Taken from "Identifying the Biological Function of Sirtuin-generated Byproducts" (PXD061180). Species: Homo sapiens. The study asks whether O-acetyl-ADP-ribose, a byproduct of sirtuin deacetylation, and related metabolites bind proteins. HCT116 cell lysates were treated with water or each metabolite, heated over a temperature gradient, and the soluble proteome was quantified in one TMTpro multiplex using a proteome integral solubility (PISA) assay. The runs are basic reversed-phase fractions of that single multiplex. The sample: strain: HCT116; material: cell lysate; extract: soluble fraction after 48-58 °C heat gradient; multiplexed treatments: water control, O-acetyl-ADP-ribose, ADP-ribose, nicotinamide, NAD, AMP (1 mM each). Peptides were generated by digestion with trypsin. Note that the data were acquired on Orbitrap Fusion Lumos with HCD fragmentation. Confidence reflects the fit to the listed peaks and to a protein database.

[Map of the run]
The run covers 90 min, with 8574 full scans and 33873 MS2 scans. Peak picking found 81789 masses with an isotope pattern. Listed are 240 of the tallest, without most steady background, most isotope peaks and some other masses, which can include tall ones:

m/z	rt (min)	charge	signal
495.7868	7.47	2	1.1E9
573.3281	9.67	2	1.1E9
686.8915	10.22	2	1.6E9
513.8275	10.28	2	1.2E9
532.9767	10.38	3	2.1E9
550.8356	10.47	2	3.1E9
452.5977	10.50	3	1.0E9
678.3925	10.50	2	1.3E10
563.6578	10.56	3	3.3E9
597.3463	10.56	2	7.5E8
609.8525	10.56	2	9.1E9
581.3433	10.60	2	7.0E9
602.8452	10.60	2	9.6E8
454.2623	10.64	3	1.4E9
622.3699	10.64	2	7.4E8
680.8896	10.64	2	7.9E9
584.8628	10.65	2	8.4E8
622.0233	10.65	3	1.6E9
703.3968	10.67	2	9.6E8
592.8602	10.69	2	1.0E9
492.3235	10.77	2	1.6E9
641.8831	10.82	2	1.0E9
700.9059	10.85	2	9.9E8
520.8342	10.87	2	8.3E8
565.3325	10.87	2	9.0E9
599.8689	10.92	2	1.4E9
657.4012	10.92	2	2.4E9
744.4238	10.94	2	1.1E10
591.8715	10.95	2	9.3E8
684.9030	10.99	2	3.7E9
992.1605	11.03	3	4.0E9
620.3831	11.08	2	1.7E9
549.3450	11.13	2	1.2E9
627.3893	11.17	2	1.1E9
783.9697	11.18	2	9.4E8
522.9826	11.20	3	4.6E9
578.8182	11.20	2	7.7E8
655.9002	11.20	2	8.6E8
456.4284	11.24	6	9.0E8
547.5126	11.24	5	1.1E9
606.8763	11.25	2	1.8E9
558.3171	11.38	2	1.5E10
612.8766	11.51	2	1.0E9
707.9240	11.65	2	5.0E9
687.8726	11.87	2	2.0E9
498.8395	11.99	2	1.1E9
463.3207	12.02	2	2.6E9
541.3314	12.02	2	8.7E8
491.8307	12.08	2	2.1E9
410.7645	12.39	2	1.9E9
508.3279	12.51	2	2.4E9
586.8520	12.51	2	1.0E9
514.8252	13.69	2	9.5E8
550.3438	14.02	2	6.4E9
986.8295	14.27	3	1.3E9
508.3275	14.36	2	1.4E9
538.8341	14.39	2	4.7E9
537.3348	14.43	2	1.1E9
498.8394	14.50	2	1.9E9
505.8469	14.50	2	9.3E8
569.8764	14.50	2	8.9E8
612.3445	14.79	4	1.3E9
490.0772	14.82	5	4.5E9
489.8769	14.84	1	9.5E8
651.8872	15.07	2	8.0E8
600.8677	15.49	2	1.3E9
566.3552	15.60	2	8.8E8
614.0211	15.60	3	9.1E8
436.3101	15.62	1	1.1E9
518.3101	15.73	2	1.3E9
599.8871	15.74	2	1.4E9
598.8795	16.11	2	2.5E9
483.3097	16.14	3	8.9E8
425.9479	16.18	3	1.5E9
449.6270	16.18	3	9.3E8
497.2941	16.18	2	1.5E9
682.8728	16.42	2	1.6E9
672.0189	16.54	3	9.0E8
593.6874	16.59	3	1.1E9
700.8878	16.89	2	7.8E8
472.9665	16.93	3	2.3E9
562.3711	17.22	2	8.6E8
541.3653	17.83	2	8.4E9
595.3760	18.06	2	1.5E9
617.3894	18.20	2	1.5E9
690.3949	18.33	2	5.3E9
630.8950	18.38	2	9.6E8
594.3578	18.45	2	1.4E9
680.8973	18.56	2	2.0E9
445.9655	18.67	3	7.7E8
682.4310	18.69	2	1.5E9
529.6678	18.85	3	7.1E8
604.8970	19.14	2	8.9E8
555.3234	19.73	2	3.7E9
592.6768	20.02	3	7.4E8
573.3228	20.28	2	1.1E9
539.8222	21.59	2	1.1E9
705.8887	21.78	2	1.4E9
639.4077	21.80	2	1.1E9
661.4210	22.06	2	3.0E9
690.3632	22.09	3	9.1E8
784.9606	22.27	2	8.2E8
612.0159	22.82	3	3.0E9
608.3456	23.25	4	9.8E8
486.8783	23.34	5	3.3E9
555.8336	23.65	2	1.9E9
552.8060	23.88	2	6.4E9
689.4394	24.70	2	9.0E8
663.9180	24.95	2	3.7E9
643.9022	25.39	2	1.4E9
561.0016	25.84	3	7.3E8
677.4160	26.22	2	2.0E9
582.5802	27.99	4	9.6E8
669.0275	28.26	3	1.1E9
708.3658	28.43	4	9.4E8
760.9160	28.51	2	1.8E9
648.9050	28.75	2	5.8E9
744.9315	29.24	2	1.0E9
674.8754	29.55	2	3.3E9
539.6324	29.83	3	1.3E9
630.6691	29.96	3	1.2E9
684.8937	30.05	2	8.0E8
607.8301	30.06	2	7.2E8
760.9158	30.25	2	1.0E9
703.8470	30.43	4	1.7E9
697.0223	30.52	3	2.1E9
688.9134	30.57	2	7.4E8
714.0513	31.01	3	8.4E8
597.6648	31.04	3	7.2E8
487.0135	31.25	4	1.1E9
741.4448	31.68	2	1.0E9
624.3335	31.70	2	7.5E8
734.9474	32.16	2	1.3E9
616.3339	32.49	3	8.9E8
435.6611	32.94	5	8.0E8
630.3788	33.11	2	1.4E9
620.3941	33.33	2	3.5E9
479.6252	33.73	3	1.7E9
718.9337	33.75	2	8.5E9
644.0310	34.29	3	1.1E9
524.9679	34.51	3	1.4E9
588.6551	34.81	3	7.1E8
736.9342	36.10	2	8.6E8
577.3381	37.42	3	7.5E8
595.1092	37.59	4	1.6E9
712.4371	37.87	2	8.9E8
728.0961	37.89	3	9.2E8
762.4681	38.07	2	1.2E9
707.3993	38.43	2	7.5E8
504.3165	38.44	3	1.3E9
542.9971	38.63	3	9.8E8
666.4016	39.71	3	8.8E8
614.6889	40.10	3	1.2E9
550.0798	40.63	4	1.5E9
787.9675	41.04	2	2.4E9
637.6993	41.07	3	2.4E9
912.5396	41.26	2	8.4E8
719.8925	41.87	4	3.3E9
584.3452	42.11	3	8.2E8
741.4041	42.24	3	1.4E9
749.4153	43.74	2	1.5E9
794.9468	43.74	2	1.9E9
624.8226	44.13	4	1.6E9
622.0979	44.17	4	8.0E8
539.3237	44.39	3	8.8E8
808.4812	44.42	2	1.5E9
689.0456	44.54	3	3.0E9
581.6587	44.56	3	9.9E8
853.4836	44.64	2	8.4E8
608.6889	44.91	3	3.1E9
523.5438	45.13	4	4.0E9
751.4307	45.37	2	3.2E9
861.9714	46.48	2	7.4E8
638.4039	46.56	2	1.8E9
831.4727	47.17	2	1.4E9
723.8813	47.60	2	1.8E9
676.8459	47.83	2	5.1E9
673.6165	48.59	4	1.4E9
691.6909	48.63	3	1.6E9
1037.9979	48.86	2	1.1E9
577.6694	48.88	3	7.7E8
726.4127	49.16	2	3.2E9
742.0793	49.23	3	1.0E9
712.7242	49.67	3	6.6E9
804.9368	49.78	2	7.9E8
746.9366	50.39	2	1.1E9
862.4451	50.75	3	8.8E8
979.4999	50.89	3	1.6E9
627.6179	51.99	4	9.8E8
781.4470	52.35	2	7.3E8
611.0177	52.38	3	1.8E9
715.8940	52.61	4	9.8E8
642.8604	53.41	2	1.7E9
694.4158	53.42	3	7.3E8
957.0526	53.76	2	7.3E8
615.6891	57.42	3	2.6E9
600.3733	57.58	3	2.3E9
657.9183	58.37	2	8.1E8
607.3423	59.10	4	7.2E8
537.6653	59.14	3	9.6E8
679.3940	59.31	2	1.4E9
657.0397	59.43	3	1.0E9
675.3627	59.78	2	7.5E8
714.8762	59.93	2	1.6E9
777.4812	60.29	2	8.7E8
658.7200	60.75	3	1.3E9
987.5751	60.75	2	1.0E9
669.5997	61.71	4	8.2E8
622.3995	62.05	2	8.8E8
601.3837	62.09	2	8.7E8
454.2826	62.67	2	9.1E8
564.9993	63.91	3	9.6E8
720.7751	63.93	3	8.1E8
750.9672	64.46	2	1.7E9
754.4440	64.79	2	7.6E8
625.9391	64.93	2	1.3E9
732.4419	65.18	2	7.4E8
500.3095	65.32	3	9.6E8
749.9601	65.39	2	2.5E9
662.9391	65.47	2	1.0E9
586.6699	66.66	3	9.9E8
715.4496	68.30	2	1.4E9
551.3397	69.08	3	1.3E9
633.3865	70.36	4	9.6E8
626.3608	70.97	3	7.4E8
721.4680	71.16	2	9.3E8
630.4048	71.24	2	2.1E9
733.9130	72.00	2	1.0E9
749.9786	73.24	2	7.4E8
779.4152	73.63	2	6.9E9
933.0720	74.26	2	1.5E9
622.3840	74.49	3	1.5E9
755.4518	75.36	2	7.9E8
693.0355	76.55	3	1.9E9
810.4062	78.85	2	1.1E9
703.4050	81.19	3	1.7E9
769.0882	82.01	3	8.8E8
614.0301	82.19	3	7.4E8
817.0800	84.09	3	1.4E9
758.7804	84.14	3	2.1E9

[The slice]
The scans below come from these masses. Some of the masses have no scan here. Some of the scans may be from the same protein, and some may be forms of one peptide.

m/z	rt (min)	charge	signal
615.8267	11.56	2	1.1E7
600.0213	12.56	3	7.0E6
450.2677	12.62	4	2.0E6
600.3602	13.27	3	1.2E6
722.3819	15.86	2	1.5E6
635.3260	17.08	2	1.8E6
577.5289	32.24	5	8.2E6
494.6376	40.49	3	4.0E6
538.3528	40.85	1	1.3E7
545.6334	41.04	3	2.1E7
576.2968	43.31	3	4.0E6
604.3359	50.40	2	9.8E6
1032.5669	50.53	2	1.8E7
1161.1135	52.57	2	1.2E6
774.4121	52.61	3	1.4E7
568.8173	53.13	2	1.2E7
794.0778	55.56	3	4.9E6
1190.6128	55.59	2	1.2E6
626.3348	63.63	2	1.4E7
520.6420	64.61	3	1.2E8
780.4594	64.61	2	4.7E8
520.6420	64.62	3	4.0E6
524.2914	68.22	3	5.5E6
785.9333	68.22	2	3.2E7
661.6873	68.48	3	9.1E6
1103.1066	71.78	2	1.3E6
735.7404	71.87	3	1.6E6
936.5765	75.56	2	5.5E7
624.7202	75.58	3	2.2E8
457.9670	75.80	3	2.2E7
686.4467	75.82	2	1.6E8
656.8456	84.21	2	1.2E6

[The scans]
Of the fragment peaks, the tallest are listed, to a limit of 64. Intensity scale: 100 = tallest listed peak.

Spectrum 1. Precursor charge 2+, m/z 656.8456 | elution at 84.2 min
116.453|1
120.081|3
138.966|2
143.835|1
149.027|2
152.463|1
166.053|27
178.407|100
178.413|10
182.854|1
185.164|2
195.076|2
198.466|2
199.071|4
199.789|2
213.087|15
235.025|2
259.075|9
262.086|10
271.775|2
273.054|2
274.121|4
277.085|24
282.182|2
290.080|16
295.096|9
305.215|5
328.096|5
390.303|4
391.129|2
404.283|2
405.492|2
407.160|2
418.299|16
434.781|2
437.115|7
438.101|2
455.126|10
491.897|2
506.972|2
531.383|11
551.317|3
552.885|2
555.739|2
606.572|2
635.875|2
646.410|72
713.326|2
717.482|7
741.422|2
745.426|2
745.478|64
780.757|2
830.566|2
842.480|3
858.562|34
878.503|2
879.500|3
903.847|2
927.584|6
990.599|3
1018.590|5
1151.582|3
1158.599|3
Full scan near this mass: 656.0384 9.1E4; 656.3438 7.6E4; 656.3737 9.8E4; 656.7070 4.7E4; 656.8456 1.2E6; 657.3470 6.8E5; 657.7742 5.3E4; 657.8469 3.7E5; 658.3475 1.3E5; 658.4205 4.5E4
Interpretation: (+304.21)-LLDVLC(+57.02)EM(+15.99)
Confidence: 99%
Peak assignments:
  166.053 y1
  295.096 y2
  455.126 y3
  418.299 b1
  531.383 b2
  646.410 b3
  745.478 b4
  858.562 b5
  1018.590 b6
  277.085 y2-H2O
  391.129 y3-CH4SO
  437.115 y3-H2O
  390.303 a1
  717.482 a4
  830.566 a5
  990.599 a6
  262.086 int. C(+57.02)E-CO
  274.121 int. LC(+57.02)
  290.080 int. C(+57.02)E
  305.215 whole tag

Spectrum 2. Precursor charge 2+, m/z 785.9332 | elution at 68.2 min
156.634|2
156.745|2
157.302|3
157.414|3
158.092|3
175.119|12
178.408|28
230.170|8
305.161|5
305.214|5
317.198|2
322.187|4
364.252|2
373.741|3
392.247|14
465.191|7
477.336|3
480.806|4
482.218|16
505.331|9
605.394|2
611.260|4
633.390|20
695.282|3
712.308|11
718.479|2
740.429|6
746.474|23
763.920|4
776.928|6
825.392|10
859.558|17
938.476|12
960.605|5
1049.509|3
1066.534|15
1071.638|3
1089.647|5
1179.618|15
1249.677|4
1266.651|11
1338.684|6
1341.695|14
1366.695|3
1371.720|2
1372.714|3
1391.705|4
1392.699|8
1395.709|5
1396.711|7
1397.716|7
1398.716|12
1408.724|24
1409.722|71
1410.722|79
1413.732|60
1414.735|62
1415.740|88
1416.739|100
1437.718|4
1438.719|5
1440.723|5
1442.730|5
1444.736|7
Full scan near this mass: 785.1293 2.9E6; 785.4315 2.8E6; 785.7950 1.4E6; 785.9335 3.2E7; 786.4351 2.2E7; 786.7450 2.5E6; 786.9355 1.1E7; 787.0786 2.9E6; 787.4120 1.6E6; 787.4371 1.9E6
Interpretation: (+304.21)-SLQLITEC(+57.02)FR
Confidence: 99%
Peak assignments:
  175.119 y1
  322.187 y2
  482.218 y3
  611.260 y4
  712.308 y5
  825.392 y6
  938.476 y7
  1066.534 y8
  1179.618 y9
  392.247 b1
  505.331 b2
  633.390 b3
  746.474 b4
  859.558 b5
  960.605 b6
  1089.647 b7
  1249.677 b8
  158.092 y1-NH3
  305.161 y2-NH3
  465.191 y3-NH3
  695.282 y5-NH3
  1049.509 y8-NH3
  1071.638 b7-H2O
  364.252 a1
  477.336 a2
  605.394 a3
  718.479 a4
  776.928 parent-H2O++
  305.214 whole tag

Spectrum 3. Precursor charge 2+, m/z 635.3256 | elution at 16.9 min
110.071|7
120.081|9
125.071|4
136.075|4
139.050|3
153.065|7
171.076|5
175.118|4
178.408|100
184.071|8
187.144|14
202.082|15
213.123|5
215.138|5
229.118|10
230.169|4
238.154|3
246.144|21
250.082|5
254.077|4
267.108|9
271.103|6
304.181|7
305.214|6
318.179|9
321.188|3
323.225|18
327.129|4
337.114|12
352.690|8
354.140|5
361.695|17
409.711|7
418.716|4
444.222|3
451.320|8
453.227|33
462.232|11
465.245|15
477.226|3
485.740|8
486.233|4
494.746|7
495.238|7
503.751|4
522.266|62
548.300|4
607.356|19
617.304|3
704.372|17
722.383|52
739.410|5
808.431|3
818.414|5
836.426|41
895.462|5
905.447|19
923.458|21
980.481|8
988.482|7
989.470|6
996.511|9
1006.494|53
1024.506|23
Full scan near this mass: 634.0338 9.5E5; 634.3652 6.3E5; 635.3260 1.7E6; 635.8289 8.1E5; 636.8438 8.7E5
Interpretation: (+304.21)-C(+57.02)GLSNSTLN
Confidence: 99%
Peak assignments:
  246.144 y2
  465.245 b1
  522.266 b2
  722.383 b4
  836.426 b5
  923.458 b6
  1024.506 b7
  229.118 y2-NH3
  704.372 b4-H2O
  818.414 b5-H2O
  905.447 b6-H2O
  1006.494 b7-H2O
  607.356 a3
  808.431 a5
  895.462 a6
  996.511 a7
  184.071 int. SN-H2O
  187.144 int. TL-CO
  202.082 int. SN
  215.138 int. TL
  305.214 whole tag

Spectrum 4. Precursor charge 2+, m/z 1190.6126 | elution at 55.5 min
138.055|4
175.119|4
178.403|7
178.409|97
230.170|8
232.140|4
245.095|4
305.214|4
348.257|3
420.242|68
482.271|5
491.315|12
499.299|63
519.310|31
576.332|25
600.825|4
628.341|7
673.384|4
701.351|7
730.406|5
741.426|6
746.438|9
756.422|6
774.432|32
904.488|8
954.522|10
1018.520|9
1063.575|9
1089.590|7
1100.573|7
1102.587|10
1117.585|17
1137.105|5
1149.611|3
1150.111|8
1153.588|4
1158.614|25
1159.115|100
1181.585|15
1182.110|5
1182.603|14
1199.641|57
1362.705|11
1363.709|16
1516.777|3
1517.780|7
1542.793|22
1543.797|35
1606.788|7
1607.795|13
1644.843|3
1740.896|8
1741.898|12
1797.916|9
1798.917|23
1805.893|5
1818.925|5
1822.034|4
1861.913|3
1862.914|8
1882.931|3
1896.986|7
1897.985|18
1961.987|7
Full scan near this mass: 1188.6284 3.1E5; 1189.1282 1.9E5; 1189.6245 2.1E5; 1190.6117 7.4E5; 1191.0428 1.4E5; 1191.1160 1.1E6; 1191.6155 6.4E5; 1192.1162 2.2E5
Interpretation: (+304.21)-DVGPTPM(+15.99)YPPTYLEPGIGR
Confidence: 99%
Peak assignments:
  175.119 y1
  232.140 y2
  499.299 y5
  628.341 y6
  741.426 y7
  904.488 y8
  1102.587 y10
  1199.641 y11
  1362.705 y12
  1606.788 y14
  1861.913 y17
  420.242 b1
  519.310 b2
  576.332 b3
  673.384 b4
  774.432 b5
  1018.520 b7
  1181.585 b8
  482.271 y5-NH3
  1542.793 y14-CH4SO
  1740.896 y16-CH4SO
  1797.916 y17-CH4SO
  1896.986 y18-CH4SO
  756.422 b5-H2O
  954.522 b7-CH4SO
  1117.585 b8-CH4SO
  491.315 a2
  746.438 a5
  1153.588 a8
  1158.614 parent-CH4SO++
  1182.110 parent-NH3++
  245.095 int. PM(+15.99)
  701.351 int. PPTYLE
  305.214 whole tag
  1363.709 y12 M+1
  1543.797 y14-CH4SO M+1
  1607.795 y14 M+1
  1741.898 y16-CH4SO M+1

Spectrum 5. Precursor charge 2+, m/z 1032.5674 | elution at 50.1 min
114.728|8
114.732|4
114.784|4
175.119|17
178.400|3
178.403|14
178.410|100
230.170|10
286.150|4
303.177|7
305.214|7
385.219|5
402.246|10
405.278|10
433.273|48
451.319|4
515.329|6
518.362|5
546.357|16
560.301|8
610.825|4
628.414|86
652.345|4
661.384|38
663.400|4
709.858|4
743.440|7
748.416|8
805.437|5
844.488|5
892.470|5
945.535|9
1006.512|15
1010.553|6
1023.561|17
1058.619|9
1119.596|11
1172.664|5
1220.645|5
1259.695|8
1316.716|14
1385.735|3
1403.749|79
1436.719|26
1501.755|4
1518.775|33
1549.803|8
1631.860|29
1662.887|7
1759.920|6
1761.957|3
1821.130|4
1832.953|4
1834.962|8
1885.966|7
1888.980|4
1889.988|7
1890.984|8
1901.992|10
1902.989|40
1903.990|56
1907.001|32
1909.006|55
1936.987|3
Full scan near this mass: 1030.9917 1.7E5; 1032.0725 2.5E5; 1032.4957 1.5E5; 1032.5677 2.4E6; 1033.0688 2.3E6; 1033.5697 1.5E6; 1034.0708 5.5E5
Interpretation: (+304.21)-QIDSGSNLTTDLIVQR
Confidence: 99%
Peak assignments:
  175.119 y1
  303.177 y2
  402.246 y3
  515.329 y4
  628.414 y5
  743.440 y6
  844.488 y7
  945.535 y8
  1058.619 y9
  1172.664 y10
  1259.695 y11
  1316.716 y12
  1403.749 y13
  1518.775 y14
  1631.860 y15
  433.273 b1
  546.357 b2
  661.384 b3
  748.416 b4
  805.437 b5
  892.470 b6
  1006.512 b7
  1119.596 b8
  1220.645 b9
  1436.719 b11
  1549.803 b12
  1662.887 b13
  1761.957 b14
  286.150 y2-NH3
  385.219 y3-NH3
  1385.735 y13-H2O
  1501.755 y14-NH3
  405.278 a1
  518.362 a2
  1023.561 parent-H2O++
  305.214 whole tag

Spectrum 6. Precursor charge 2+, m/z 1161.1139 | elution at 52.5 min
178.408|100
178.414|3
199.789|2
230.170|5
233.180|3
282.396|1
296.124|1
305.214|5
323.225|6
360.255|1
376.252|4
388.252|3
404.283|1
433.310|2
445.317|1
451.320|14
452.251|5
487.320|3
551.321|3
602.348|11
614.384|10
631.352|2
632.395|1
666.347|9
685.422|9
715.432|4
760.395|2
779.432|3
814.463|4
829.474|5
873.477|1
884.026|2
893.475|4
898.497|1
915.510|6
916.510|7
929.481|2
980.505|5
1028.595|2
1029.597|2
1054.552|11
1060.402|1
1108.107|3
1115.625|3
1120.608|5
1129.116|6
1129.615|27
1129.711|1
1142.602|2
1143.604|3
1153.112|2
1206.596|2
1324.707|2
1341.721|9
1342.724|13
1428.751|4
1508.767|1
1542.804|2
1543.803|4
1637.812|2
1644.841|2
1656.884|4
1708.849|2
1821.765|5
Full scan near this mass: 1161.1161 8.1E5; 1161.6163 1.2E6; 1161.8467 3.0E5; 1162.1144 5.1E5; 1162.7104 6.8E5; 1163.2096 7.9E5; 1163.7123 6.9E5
Interpretation: (+304.21)-M(+15.99)VDINSPESLTEAYK(+304.21)
Confidence: 99%
Peak assignments:
  451.320 y1
  614.384 y2
  685.422 y3
  814.463 y4
  915.510 y5
  1028.595 y6
  1115.625 y7
  1341.721 y9
  1428.751 y10
  1542.804 y11
  452.251 b1
  551.321 b2
  666.347 b3
  779.432 b4
  893.475 b5
  980.505 b6
  1206.596 b8
  433.310 y1-H2O
  1324.707 y9-NH3
  487.320 b2-CH4SO
  602.348 b3-CH4SO
  715.432 b4-CH4SO
  829.474 b5-CH4SO
  916.510 b6-CH4SO
  1142.602 b8-CH4SO
  1342.724 b10-CH4SO
  1129.116 parent-CH4SO++
  305.214 whole tag
  1029.597 y6 M+1
  1143.604 b8-CH4SO M+1

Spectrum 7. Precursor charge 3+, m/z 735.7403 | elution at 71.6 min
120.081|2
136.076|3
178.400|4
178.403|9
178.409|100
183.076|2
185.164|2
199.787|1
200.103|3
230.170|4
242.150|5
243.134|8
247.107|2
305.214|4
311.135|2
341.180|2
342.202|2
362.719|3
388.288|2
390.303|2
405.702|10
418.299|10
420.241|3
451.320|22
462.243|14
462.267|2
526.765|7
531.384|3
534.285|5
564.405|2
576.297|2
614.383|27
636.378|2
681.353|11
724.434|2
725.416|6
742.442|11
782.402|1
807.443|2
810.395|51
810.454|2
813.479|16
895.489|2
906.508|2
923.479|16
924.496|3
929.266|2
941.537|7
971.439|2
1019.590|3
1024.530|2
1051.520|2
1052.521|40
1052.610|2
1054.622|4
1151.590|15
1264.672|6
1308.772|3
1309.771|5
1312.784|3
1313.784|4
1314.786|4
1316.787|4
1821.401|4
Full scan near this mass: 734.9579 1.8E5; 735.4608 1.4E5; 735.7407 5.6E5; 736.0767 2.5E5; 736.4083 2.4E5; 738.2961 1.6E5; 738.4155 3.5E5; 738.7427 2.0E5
Interpretation: (+304.21)-DNFELEVLQAQYK(+304.21)
Confidence: 99%
Peak assignments:
  451.320 y1
  614.383 y2
  742.442 y3
  813.479 y4
  941.537 y5
  1054.622 y6
  420.241 b1
  534.285 b2
  681.353 b3
  810.395 b4
  923.479 b5
  1052.521 b6
  1151.590 b7
  1264.672 b8
  724.434 y3-H2O
  725.416 y3-NH3
  782.402 a4
  895.489 a5
  1024.530 a6
  200.103 int. QA
  242.150 int. LQ
  243.134 int. EL
  342.202 int. LEV
  120.081 imm(F)
  136.076 imm(Y)
  305.214 whole tag

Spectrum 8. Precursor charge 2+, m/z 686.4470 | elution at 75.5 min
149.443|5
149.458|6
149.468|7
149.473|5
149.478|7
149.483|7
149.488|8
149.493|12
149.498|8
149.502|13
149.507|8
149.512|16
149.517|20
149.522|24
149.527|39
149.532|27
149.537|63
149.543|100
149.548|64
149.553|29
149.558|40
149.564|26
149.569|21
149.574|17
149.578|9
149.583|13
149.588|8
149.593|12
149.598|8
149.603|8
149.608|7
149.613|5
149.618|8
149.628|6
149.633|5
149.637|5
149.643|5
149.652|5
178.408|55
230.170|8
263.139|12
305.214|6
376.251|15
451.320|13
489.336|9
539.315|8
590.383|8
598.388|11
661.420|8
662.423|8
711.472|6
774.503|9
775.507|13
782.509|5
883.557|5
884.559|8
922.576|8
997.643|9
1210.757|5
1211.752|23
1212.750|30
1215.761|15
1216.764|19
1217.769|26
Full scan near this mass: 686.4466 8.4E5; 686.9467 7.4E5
Interpretation: (+304.21)-ALTALFK(+304.21)
Confidence: 90%
Peak assignments:
  451.320 y1
  598.388 y2
  711.472 y3
  782.509 y4
  883.557 y5
  376.251 b1
  489.336 b2
  590.383 b3
  661.420 b4
  774.503 b5
  305.214 whole tag

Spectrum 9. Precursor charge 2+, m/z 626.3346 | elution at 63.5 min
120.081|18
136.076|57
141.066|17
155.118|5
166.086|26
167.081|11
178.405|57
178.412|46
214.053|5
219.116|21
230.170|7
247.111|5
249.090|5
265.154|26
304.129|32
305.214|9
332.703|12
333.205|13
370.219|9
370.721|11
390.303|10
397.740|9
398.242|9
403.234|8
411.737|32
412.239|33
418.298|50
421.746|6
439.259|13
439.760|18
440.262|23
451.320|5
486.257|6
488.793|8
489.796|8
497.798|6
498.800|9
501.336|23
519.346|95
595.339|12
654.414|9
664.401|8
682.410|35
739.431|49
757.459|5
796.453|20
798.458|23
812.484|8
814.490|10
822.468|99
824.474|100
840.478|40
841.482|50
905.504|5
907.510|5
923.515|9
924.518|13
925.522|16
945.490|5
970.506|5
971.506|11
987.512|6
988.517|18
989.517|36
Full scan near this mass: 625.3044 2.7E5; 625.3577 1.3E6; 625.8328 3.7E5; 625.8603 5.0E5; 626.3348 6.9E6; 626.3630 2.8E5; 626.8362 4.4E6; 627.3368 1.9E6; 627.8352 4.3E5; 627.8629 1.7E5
Interpretation: (+304.21)-LTYGTM(+15.99)VF
Confidence: 99%
Peak assignments:
  166.086 y1
  265.154 y2
  418.298 b1
  519.346 b2
  682.410 b3
  739.431 b4
  840.478 b5
  987.512 b6
  501.336 b2-H2O
  664.401 b3-H2O
  822.468 b5-H2O
  923.515 b6-CH4SO
  390.303 a1
  654.414 a3
  812.484 a5
  219.116 int. M(+15.99)V-CO
  247.111 int. M(+15.99)V
  249.090 int. TM(+15.99)
  120.081 imm(F)
  136.076 imm(Y)
  305.214 whole tag

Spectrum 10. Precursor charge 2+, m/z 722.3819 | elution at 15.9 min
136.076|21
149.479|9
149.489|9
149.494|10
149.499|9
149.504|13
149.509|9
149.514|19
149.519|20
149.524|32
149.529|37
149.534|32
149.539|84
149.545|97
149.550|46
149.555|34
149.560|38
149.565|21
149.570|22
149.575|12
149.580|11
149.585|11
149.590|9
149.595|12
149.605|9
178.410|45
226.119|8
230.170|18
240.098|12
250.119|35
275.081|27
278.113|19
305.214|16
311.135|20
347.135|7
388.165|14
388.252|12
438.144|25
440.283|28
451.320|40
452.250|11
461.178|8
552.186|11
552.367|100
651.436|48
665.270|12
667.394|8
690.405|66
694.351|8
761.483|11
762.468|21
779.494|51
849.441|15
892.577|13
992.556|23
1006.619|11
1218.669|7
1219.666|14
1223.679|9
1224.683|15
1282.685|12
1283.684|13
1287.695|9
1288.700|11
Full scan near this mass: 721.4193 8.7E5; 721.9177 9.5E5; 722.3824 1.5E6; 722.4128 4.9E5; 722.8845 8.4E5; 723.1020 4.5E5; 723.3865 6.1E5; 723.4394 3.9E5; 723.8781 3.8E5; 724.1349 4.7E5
Interpretation: NYC(+57.02)NIQVTK(+304.21)
Confidence: 99%
Peak assignments:
  451.320 y1
  552.367 y2
  651.436 y3
  779.494 y4
  892.577 y5
  1006.619 y6
  278.113 b2
  438.144 b3
  552.186 b4
  665.270 b5
  761.483 y4-H2O
  762.468 y4-NH3
  250.119 a2
  388.165 int. C(+57.02)NI
  136.076 imm(Y)
  305.214 whole tag

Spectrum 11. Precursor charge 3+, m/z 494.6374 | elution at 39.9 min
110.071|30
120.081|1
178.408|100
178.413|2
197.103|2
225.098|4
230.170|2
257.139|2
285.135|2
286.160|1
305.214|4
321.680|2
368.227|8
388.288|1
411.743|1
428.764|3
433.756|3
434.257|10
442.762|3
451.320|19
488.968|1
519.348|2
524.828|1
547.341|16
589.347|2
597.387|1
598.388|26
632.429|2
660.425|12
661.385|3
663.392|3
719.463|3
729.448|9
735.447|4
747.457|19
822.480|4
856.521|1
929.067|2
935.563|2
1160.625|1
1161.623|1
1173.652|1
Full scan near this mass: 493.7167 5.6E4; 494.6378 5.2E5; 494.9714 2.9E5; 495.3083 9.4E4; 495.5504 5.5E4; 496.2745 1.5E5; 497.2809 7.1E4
Interpretation: (+304.21)-ELLSHFK(+304.21)
Confidence: 99%
Peak assignments:
  451.320 y1
  598.388 y2
  735.447 y3
  368.227 y3++
  822.480 y4
  411.743 y4++
  935.563 y5
  524.828 y6++
  434.257 b1
  547.341 b2
  660.425 b3
  747.457 b4
  442.762 b5++
  729.448 b4-H2O
  433.756 b5-H2O++
  519.348 a2
  632.429 a3
  719.463 a4
  197.103 int. SH-CO
  225.098 int. SH
  257.139 int. HF-CO
  285.135 int. HF
  110.071 imm(H)
  120.081 imm(F)
  305.214 whole tag

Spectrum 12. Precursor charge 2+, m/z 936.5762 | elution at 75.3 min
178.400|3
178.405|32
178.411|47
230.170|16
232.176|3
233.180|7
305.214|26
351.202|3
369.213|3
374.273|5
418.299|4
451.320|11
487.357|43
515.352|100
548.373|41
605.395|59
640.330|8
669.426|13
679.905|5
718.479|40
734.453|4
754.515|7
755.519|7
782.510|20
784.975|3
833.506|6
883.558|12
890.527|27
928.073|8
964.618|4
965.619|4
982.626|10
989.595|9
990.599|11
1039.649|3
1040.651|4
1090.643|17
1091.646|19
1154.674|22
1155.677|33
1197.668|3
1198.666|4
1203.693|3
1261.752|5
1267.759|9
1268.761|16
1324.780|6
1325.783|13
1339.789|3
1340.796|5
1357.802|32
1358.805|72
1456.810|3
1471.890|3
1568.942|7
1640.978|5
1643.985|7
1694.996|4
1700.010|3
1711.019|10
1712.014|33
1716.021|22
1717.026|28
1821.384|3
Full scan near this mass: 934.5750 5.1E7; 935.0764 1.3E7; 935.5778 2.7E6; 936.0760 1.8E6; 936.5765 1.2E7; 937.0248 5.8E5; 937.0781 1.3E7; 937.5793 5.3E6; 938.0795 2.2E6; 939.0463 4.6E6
Interpretation: (+304.21)-PLPGITVGDIGPK(+304.21)
Confidence: 99%
Peak assignments:
  451.320 y1
  548.373 y2
  605.395 y3
  718.479 y4
  833.506 y5
  890.527 y6
  989.595 y7
  1090.643 y8
  1357.802 y11
  515.352 b2
  669.426 b4
  782.510 b5
  883.558 b6
  982.626 b7
  1039.649 b8
  1154.674 b9
  1267.759 b10
  1324.780 b11
  1339.789 y11-H2O
  964.618 b7-H2O
  374.273 a1
  487.357 a2
  754.515 a5
  369.213 int. PGIT
  305.214 whole tag
  965.619 b7-H2O M+1
  990.599 y7 M+1
  1040.651 b8 M+1
  1091.646 y8 M+1
  1340.796 y11-H2O M+1

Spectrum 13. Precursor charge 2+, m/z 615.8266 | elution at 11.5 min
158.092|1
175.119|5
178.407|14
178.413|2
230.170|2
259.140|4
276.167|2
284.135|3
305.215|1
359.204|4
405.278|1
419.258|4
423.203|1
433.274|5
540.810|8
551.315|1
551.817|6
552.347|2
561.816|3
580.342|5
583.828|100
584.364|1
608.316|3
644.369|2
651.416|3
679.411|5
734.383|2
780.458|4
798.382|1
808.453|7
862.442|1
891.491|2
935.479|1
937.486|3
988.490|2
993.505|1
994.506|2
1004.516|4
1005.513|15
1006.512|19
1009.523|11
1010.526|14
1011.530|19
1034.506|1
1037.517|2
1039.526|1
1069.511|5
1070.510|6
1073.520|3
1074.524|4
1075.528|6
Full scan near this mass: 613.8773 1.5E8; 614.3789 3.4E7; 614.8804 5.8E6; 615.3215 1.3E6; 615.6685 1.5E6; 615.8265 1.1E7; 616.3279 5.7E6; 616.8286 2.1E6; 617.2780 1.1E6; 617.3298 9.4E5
Interpretation: (+304.21)-QFVEM(+15.99)TR
Confidence: 90%
Peak assignments:
  175.119 y1
  276.167 y2
  423.203 y3
  798.382 y6
  433.274 b1
  580.342 b2
  679.411 b3
  808.453 b4
  158.092 y1-NH3
  259.140 y2-NH3
  359.204 y3-CH4SO
  734.383 y6-CH4SO
  891.491 b5-CH4SO
  937.486 b5-H2O
  405.278 a1
  552.347 a2
  651.416 a3
  780.458 a4
  583.828 parent-CH4SO++
  305.215 whole tag

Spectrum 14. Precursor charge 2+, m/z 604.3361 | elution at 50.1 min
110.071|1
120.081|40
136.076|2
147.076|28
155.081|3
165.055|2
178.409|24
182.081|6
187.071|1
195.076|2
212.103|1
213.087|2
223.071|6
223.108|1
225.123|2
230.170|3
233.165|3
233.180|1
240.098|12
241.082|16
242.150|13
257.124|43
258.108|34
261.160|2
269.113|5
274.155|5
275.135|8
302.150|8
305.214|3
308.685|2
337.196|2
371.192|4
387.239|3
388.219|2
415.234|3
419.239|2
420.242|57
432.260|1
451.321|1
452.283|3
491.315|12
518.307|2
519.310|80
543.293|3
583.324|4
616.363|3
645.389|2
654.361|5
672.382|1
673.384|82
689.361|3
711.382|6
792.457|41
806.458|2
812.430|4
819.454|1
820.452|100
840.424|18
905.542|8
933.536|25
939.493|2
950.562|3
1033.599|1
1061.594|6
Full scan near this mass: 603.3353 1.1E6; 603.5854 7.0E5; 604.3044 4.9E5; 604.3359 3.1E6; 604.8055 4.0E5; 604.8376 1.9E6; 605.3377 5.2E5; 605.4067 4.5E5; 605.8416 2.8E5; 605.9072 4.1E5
Interpretation: (+304.21)-DVPGFLQQ
Confidence: 99%
Peak assignments:
  147.076 y1
  275.135 y2
  388.219 y3
  689.361 y6
  420.242 b1
  519.310 b2
  616.363 b3
  673.384 b4
  820.452 b5
  933.536 b6
  1061.594 b7
  257.124 y2-H2O
  258.108 y2-NH3
  371.192 y3-NH3
  491.315 a2
  645.389 a4
  792.457 a5
  905.542 a6
  1033.599 a7
  155.081 int. PG
  233.165 int. FL-CO
  242.150 int. LQ
  261.160 int. FL
  302.150 int. PGF
  415.234 int. PGFL
  543.293 int. PGFLQ
  120.081 imm(F)
  305.214 whole tag

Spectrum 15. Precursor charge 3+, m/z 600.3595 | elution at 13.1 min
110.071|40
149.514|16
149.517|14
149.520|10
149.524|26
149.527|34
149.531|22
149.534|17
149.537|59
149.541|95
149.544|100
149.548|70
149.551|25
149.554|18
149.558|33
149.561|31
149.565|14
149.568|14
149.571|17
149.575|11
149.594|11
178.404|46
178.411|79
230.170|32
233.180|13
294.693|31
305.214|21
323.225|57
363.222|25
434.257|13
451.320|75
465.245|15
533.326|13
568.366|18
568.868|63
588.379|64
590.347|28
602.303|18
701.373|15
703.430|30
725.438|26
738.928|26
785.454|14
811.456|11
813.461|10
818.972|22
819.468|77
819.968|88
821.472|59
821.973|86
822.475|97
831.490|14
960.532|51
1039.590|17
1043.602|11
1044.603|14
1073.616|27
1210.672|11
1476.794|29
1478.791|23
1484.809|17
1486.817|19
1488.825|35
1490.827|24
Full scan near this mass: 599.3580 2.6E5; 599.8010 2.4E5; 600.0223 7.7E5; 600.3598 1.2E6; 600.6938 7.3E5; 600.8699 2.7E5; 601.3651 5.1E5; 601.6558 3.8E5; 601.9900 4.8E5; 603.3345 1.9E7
Interpretation: (+304.21)-EVGIQEIHHK(+304.21) via the M+1 peak
Confidence: 90%
Peak assignments:
  451.320 y1
  588.379 y2
  294.693 y2++
  725.438 y3
  363.222 y3++
  434.257 b1
  533.326 b2
  590.347 b3
  703.430 b4
  831.490 b5
  960.532 b6
  1073.616 b7
  1210.672 b8
  110.071 imm(H)
  305.214 whole tag

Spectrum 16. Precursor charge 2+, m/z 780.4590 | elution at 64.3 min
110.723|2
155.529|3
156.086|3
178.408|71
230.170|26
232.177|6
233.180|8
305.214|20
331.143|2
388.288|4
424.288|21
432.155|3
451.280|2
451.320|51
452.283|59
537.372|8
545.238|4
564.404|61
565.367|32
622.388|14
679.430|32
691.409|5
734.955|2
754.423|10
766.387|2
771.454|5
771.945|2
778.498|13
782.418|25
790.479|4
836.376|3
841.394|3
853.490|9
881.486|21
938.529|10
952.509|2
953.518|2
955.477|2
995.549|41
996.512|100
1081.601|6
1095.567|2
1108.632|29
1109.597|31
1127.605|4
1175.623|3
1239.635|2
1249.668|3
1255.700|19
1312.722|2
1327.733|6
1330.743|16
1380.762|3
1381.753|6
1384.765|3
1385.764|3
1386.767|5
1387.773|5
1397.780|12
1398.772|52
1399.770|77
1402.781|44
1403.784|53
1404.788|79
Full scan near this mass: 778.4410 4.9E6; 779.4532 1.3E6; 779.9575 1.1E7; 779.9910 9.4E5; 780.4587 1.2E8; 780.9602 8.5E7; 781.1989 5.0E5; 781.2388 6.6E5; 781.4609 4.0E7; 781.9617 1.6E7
Interpretation: (+304.21)-FLGC(+57.02)VDIK(+304.21)
Confidence: 99%
Peak assignments:
  451.320 y1
  564.404 y2
  679.430 y3
  778.498 y4
  938.529 y5
  995.549 y6
  1108.632 y7
  452.283 b1
  565.367 b2
  622.388 b3
  782.418 b4
  881.486 b5
  996.512 b6
  1109.597 b7
  424.288 a1
  537.372 a2
  754.423 a4
  853.490 a5
  1081.601 a7
  771.454 parent-H2O++
  771.945 parent-NH3++
  331.143 int. LGC(+57.02)
  432.155 int. GC(+57.02)VD
  305.214 whole tag

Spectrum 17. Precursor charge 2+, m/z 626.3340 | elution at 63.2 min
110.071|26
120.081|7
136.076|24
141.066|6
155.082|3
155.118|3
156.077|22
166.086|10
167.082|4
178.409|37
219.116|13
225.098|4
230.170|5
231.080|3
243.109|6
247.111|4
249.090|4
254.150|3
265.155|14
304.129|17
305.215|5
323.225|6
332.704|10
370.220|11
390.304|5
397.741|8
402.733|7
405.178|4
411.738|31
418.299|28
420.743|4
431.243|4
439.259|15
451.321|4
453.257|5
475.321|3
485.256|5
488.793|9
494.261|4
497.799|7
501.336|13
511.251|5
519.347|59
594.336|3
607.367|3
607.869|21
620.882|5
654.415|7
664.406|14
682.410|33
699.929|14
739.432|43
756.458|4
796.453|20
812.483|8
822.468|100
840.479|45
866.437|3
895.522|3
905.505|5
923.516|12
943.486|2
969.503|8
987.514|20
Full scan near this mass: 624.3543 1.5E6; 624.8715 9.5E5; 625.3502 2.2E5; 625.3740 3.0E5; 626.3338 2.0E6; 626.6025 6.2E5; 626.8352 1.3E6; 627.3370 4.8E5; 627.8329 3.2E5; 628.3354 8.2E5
The same precursor as scan 9 and at about the same time. The peaks in common include scan 9's b1, b2, b3, b4, b5, b6, y1 and y2.
Interpretation: (+304.21)-LTYGTM(+15.99)VF
Confidence: 99%
Peak assignments:
  166.086 y1
  265.155 y2
  418.299 b1
  519.347 b2
  682.410 b3
  739.432 b4
  840.479 b5
  987.514 b6
  501.336 b2-H2O
  664.406 b3-H2O
  822.468 b5-H2O
  923.516 b6-CH4SO
  969.503 b6-H2O
  390.304 a1
  654.415 a3
  812.483 a5
  594.336 parent-CH4SO++
  219.116 int. M(+15.99)V-CO
  231.080 int. TM(+15.99)-H2O
  247.111 int. M(+15.99)V
  249.090 int. TM(+15.99)
  405.178 int. GTM(+15.99)V
  120.081 imm(F)
  136.076 imm(Y)
  305.215 whole tag

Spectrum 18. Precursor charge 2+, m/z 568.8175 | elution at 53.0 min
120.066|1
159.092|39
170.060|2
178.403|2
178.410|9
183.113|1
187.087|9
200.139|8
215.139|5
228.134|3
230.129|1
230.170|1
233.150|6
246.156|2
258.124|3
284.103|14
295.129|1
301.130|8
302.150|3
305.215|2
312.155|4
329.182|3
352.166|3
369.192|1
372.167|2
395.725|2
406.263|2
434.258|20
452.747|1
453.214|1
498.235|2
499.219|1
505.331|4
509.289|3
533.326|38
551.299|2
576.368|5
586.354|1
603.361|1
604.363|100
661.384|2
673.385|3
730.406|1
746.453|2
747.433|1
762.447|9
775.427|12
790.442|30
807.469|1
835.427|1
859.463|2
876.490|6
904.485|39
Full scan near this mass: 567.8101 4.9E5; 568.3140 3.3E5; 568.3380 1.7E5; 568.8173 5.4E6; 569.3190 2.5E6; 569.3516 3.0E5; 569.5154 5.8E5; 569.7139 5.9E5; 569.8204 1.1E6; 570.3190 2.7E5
Interpretation: (+304.21)-EVAWNLT
Confidence: 99%
Peak assignments:
  120.066 y1
  233.150 y2
  434.258 b1
  533.326 b2
  604.363 b3
  790.442 b4
  904.485 b5
  215.139 y2-H2O
  329.182 y3-H2O
  586.354 b3-H2O
  406.263 a1
  505.331 a2
  576.368 a3
  762.447 a4
  876.490 a5
  200.139 int. NL-CO
  228.134 int. NL
  230.129 int. AW-CO
  258.124 int. AW
  301.130 int. WN
  372.167 int. AWN
  159.092 imm(W)
  305.215 whole tag

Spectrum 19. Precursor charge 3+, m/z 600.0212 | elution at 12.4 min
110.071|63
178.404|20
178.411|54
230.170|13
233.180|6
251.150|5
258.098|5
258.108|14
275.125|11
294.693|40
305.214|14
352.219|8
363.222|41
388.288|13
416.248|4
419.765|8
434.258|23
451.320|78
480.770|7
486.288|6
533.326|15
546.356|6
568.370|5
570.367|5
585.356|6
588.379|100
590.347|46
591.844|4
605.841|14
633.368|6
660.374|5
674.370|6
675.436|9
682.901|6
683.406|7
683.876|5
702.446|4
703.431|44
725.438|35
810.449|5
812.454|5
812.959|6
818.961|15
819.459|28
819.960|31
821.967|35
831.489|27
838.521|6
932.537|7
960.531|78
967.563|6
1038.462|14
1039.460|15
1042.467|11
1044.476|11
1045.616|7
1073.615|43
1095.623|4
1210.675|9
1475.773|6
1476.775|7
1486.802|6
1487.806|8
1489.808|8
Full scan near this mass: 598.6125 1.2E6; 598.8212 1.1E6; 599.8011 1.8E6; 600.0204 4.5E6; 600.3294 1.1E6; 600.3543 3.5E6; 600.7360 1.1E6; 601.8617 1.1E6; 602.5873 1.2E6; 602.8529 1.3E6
Interpretation: (+304.21)-EVGIQEIHHK(+304.21)
Confidence: 99%
Peak assignments:
  451.320 y1
  588.379 y2
  294.693 y2++
  725.438 y3
  363.222 y3++
  838.521 y4
  419.765 y4++
  967.563 y5
  1095.623 y6
  633.368 y8++
  682.901 y9++
  434.258 b1
  533.326 b2
  590.347 b3
  703.431 b4
  831.489 b5
  960.531 b6
  1073.615 b7
  1210.675 b8
  605.841 b8++
  674.370 b9++
  570.367 y2-H2O
  675.436 a4
  932.537 a6
  1045.616 a7
  251.150 int. IH
  258.108 int. QE
  275.125 int. HH
  110.071 imm(H)
  305.214 whole tag
  683.406 y9++ M+1

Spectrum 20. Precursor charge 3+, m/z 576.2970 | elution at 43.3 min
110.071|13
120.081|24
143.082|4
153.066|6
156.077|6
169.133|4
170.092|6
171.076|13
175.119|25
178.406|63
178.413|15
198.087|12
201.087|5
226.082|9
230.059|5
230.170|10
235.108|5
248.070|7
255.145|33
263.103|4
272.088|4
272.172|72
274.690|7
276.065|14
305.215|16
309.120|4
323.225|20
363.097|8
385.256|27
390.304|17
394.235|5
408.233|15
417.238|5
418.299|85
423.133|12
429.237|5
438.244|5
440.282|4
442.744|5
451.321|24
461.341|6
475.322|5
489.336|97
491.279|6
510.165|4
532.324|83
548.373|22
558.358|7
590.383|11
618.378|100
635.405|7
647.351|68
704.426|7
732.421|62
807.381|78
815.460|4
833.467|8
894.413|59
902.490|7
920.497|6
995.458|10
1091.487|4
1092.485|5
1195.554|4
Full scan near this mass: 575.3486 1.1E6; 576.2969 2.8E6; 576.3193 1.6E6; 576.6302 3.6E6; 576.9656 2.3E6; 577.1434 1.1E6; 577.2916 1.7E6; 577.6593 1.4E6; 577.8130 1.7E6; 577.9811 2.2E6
Interpretation: (+304.21)-LAENTSC(+57.02)DFLPR
Confidence: 99%
Peak assignments:
  175.119 y1
  272.172 y2
  385.256 y3
  532.324 y4
  647.351 y5
  807.381 y6
  894.413 y7
  995.458 y8
  418.299 b1
  489.336 b2
  618.378 b3
  732.421 b4
  833.467 b5
  920.497 b6
  1195.554 b8
  255.145 y2-NH3
  1091.487 y9-H2O
  1092.485 y9-NH3
  815.460 b5-H2O
  902.490 b6-H2O
  390.304 a1
  461.341 a2
  590.383 a3
  704.426 a4
  201.087 int. AE
  230.059 int. SC(+57.02)-H2O
  235.108 int. DF-CO
  248.070 int. SC(+57.02)
  263.103 int. DF
  276.065 int. C(+57.02)D
  363.097 int. SC(+57.02)D
  423.133 int. C(+57.02)DF
  510.165 int. SC(+57.02)DF
  120.081 imm(F)
  305.215 whole tag

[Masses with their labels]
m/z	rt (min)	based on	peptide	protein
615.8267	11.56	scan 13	(+304.21)-QFVEM(+15.99)TR	ARCN1
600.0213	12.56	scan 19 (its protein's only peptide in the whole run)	(+304.21)-EVGIQEIHHK(+304.21)	ELP3 (rests on one peptide)
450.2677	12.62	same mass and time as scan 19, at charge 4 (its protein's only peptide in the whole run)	(+304.21)-EVGIQEIHHK(+304.21)	ELP3 (rests on one peptide)
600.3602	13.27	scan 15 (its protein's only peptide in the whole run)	(+304.21)-EVGIQEIHHK(+304.21) via the M+1 peak	ELP3 (rests on one peptide)
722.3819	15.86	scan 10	NYC(+57.02)NIQVTK(+304.21)	ARCN1
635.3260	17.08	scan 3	(+304.21)-C(+57.02)GLSNSTLN	LDB1
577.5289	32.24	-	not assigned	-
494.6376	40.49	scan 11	(+304.21)-ELLSHFK(+304.21)	PCYT2
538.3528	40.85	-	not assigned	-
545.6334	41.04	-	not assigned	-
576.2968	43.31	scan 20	(+304.21)-LAENTSC(+57.02)DFLPR	ATRIP
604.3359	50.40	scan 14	(+304.21)-DVPGFLQQ	PSMD13
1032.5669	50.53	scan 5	(+304.21)-QIDSGSNLTTDLIVQR	PCYT2
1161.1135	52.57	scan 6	(+304.21)-M(+15.99)VDINSPESLTEAYK(+304.21)	ACOX1
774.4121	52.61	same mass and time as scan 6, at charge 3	(+304.21)-M(+15.99)VDINSPESLTEAYK(+304.21)	ACOX1
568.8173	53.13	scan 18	(+304.21)-EVAWNLT	ACOX1
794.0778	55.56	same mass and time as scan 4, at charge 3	(+304.21)-DVGPTPM(+15.99)YPPTYLEPGIGR	LDB1
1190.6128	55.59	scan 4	(+304.21)-DVGPTPM(+15.99)YPPTYLEPGIGR	LDB1
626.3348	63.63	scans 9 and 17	(+304.21)-LTYGTM(+15.99)VF	ACOX1
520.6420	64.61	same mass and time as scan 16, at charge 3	(+304.21)-FLGC(+57.02)VDIK(+304.21)	PSMD13
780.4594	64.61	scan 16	(+304.21)-FLGC(+57.02)VDIK(+304.21)	PSMD13
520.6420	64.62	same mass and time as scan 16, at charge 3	(+304.21)-FLGC(+57.02)VDIK(+304.21)	PSMD13
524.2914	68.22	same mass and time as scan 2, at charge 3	(+304.21)-SLQLITEC(+57.02)FR	ATXN10
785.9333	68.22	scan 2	(+304.21)-SLQLITEC(+57.02)FR	ATXN10
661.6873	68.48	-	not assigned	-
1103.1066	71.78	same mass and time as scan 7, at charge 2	(+304.21)-DNFELEVLQAQYK(+304.21)	ATRIP
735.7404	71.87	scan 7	(+304.21)-DNFELEVLQAQYK(+304.21)	ATRIP
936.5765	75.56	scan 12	(+304.21)-PLPGITVGDIGPK(+304.21)	ACOX1
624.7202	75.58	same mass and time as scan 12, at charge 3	(+304.21)-PLPGITVGDIGPK(+304.21)	ACOX1
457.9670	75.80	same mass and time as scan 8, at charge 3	(+304.21)-ALTALFK(+304.21)	ATXN10
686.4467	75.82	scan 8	(+304.21)-ALTALFK(+304.21)	ATXN10
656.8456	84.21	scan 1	(+304.21)-LLDVLC(+57.02)EM(+15.99)	ATXN10

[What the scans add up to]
- Scans 1, 2 and 8: 3 peptides of Ataxin-10 (ATXN10, Q9UBB4). These scans cover residues 28-34, 77-86 and 306-313 of its 475 residues.
- Scans 3 and 4: 2 peptides of LIM domain-binding protein 1 (LDB1, Q86U70). These scans cover residues 41-59 and 233-241 of its 411 residues.
- Scans 5 and 11: 2 peptides of Ethanolamine-phosphate cytidylyltransferase (PCYT2, Q99447). These scans cover residues 295-301 and 333-348 of its 389 residues.
- Scans 6, 9, 12, 17 and 18: 4 peptides of Peroxisomal acyl-coenzyme A oxidase 1 (ACOX1, Q15067). These scans cover residues 217-229, 273-280, 474-488 and 513-519 of its 660 residues.
- Scans 7 and 20: 2 peptides of ATR-interacting protein (ATRIP, Q8WXE1). These scans cover residues 110-122 and 571-582 of its 791 residues.
- Scans 10 and 13: 2 peptides of Coatomer subunit delta (ARCN1, P48444). These scans cover residues 20-26 and 477-485 of its 511 residues.
- Scans 14 and 16: 2 peptides of 26S proteasome non-ATPase regulatory subunit 13 (PSMD13, Q9UNM6). These scans cover residues 3-10 and 179-186 of its 376 residues.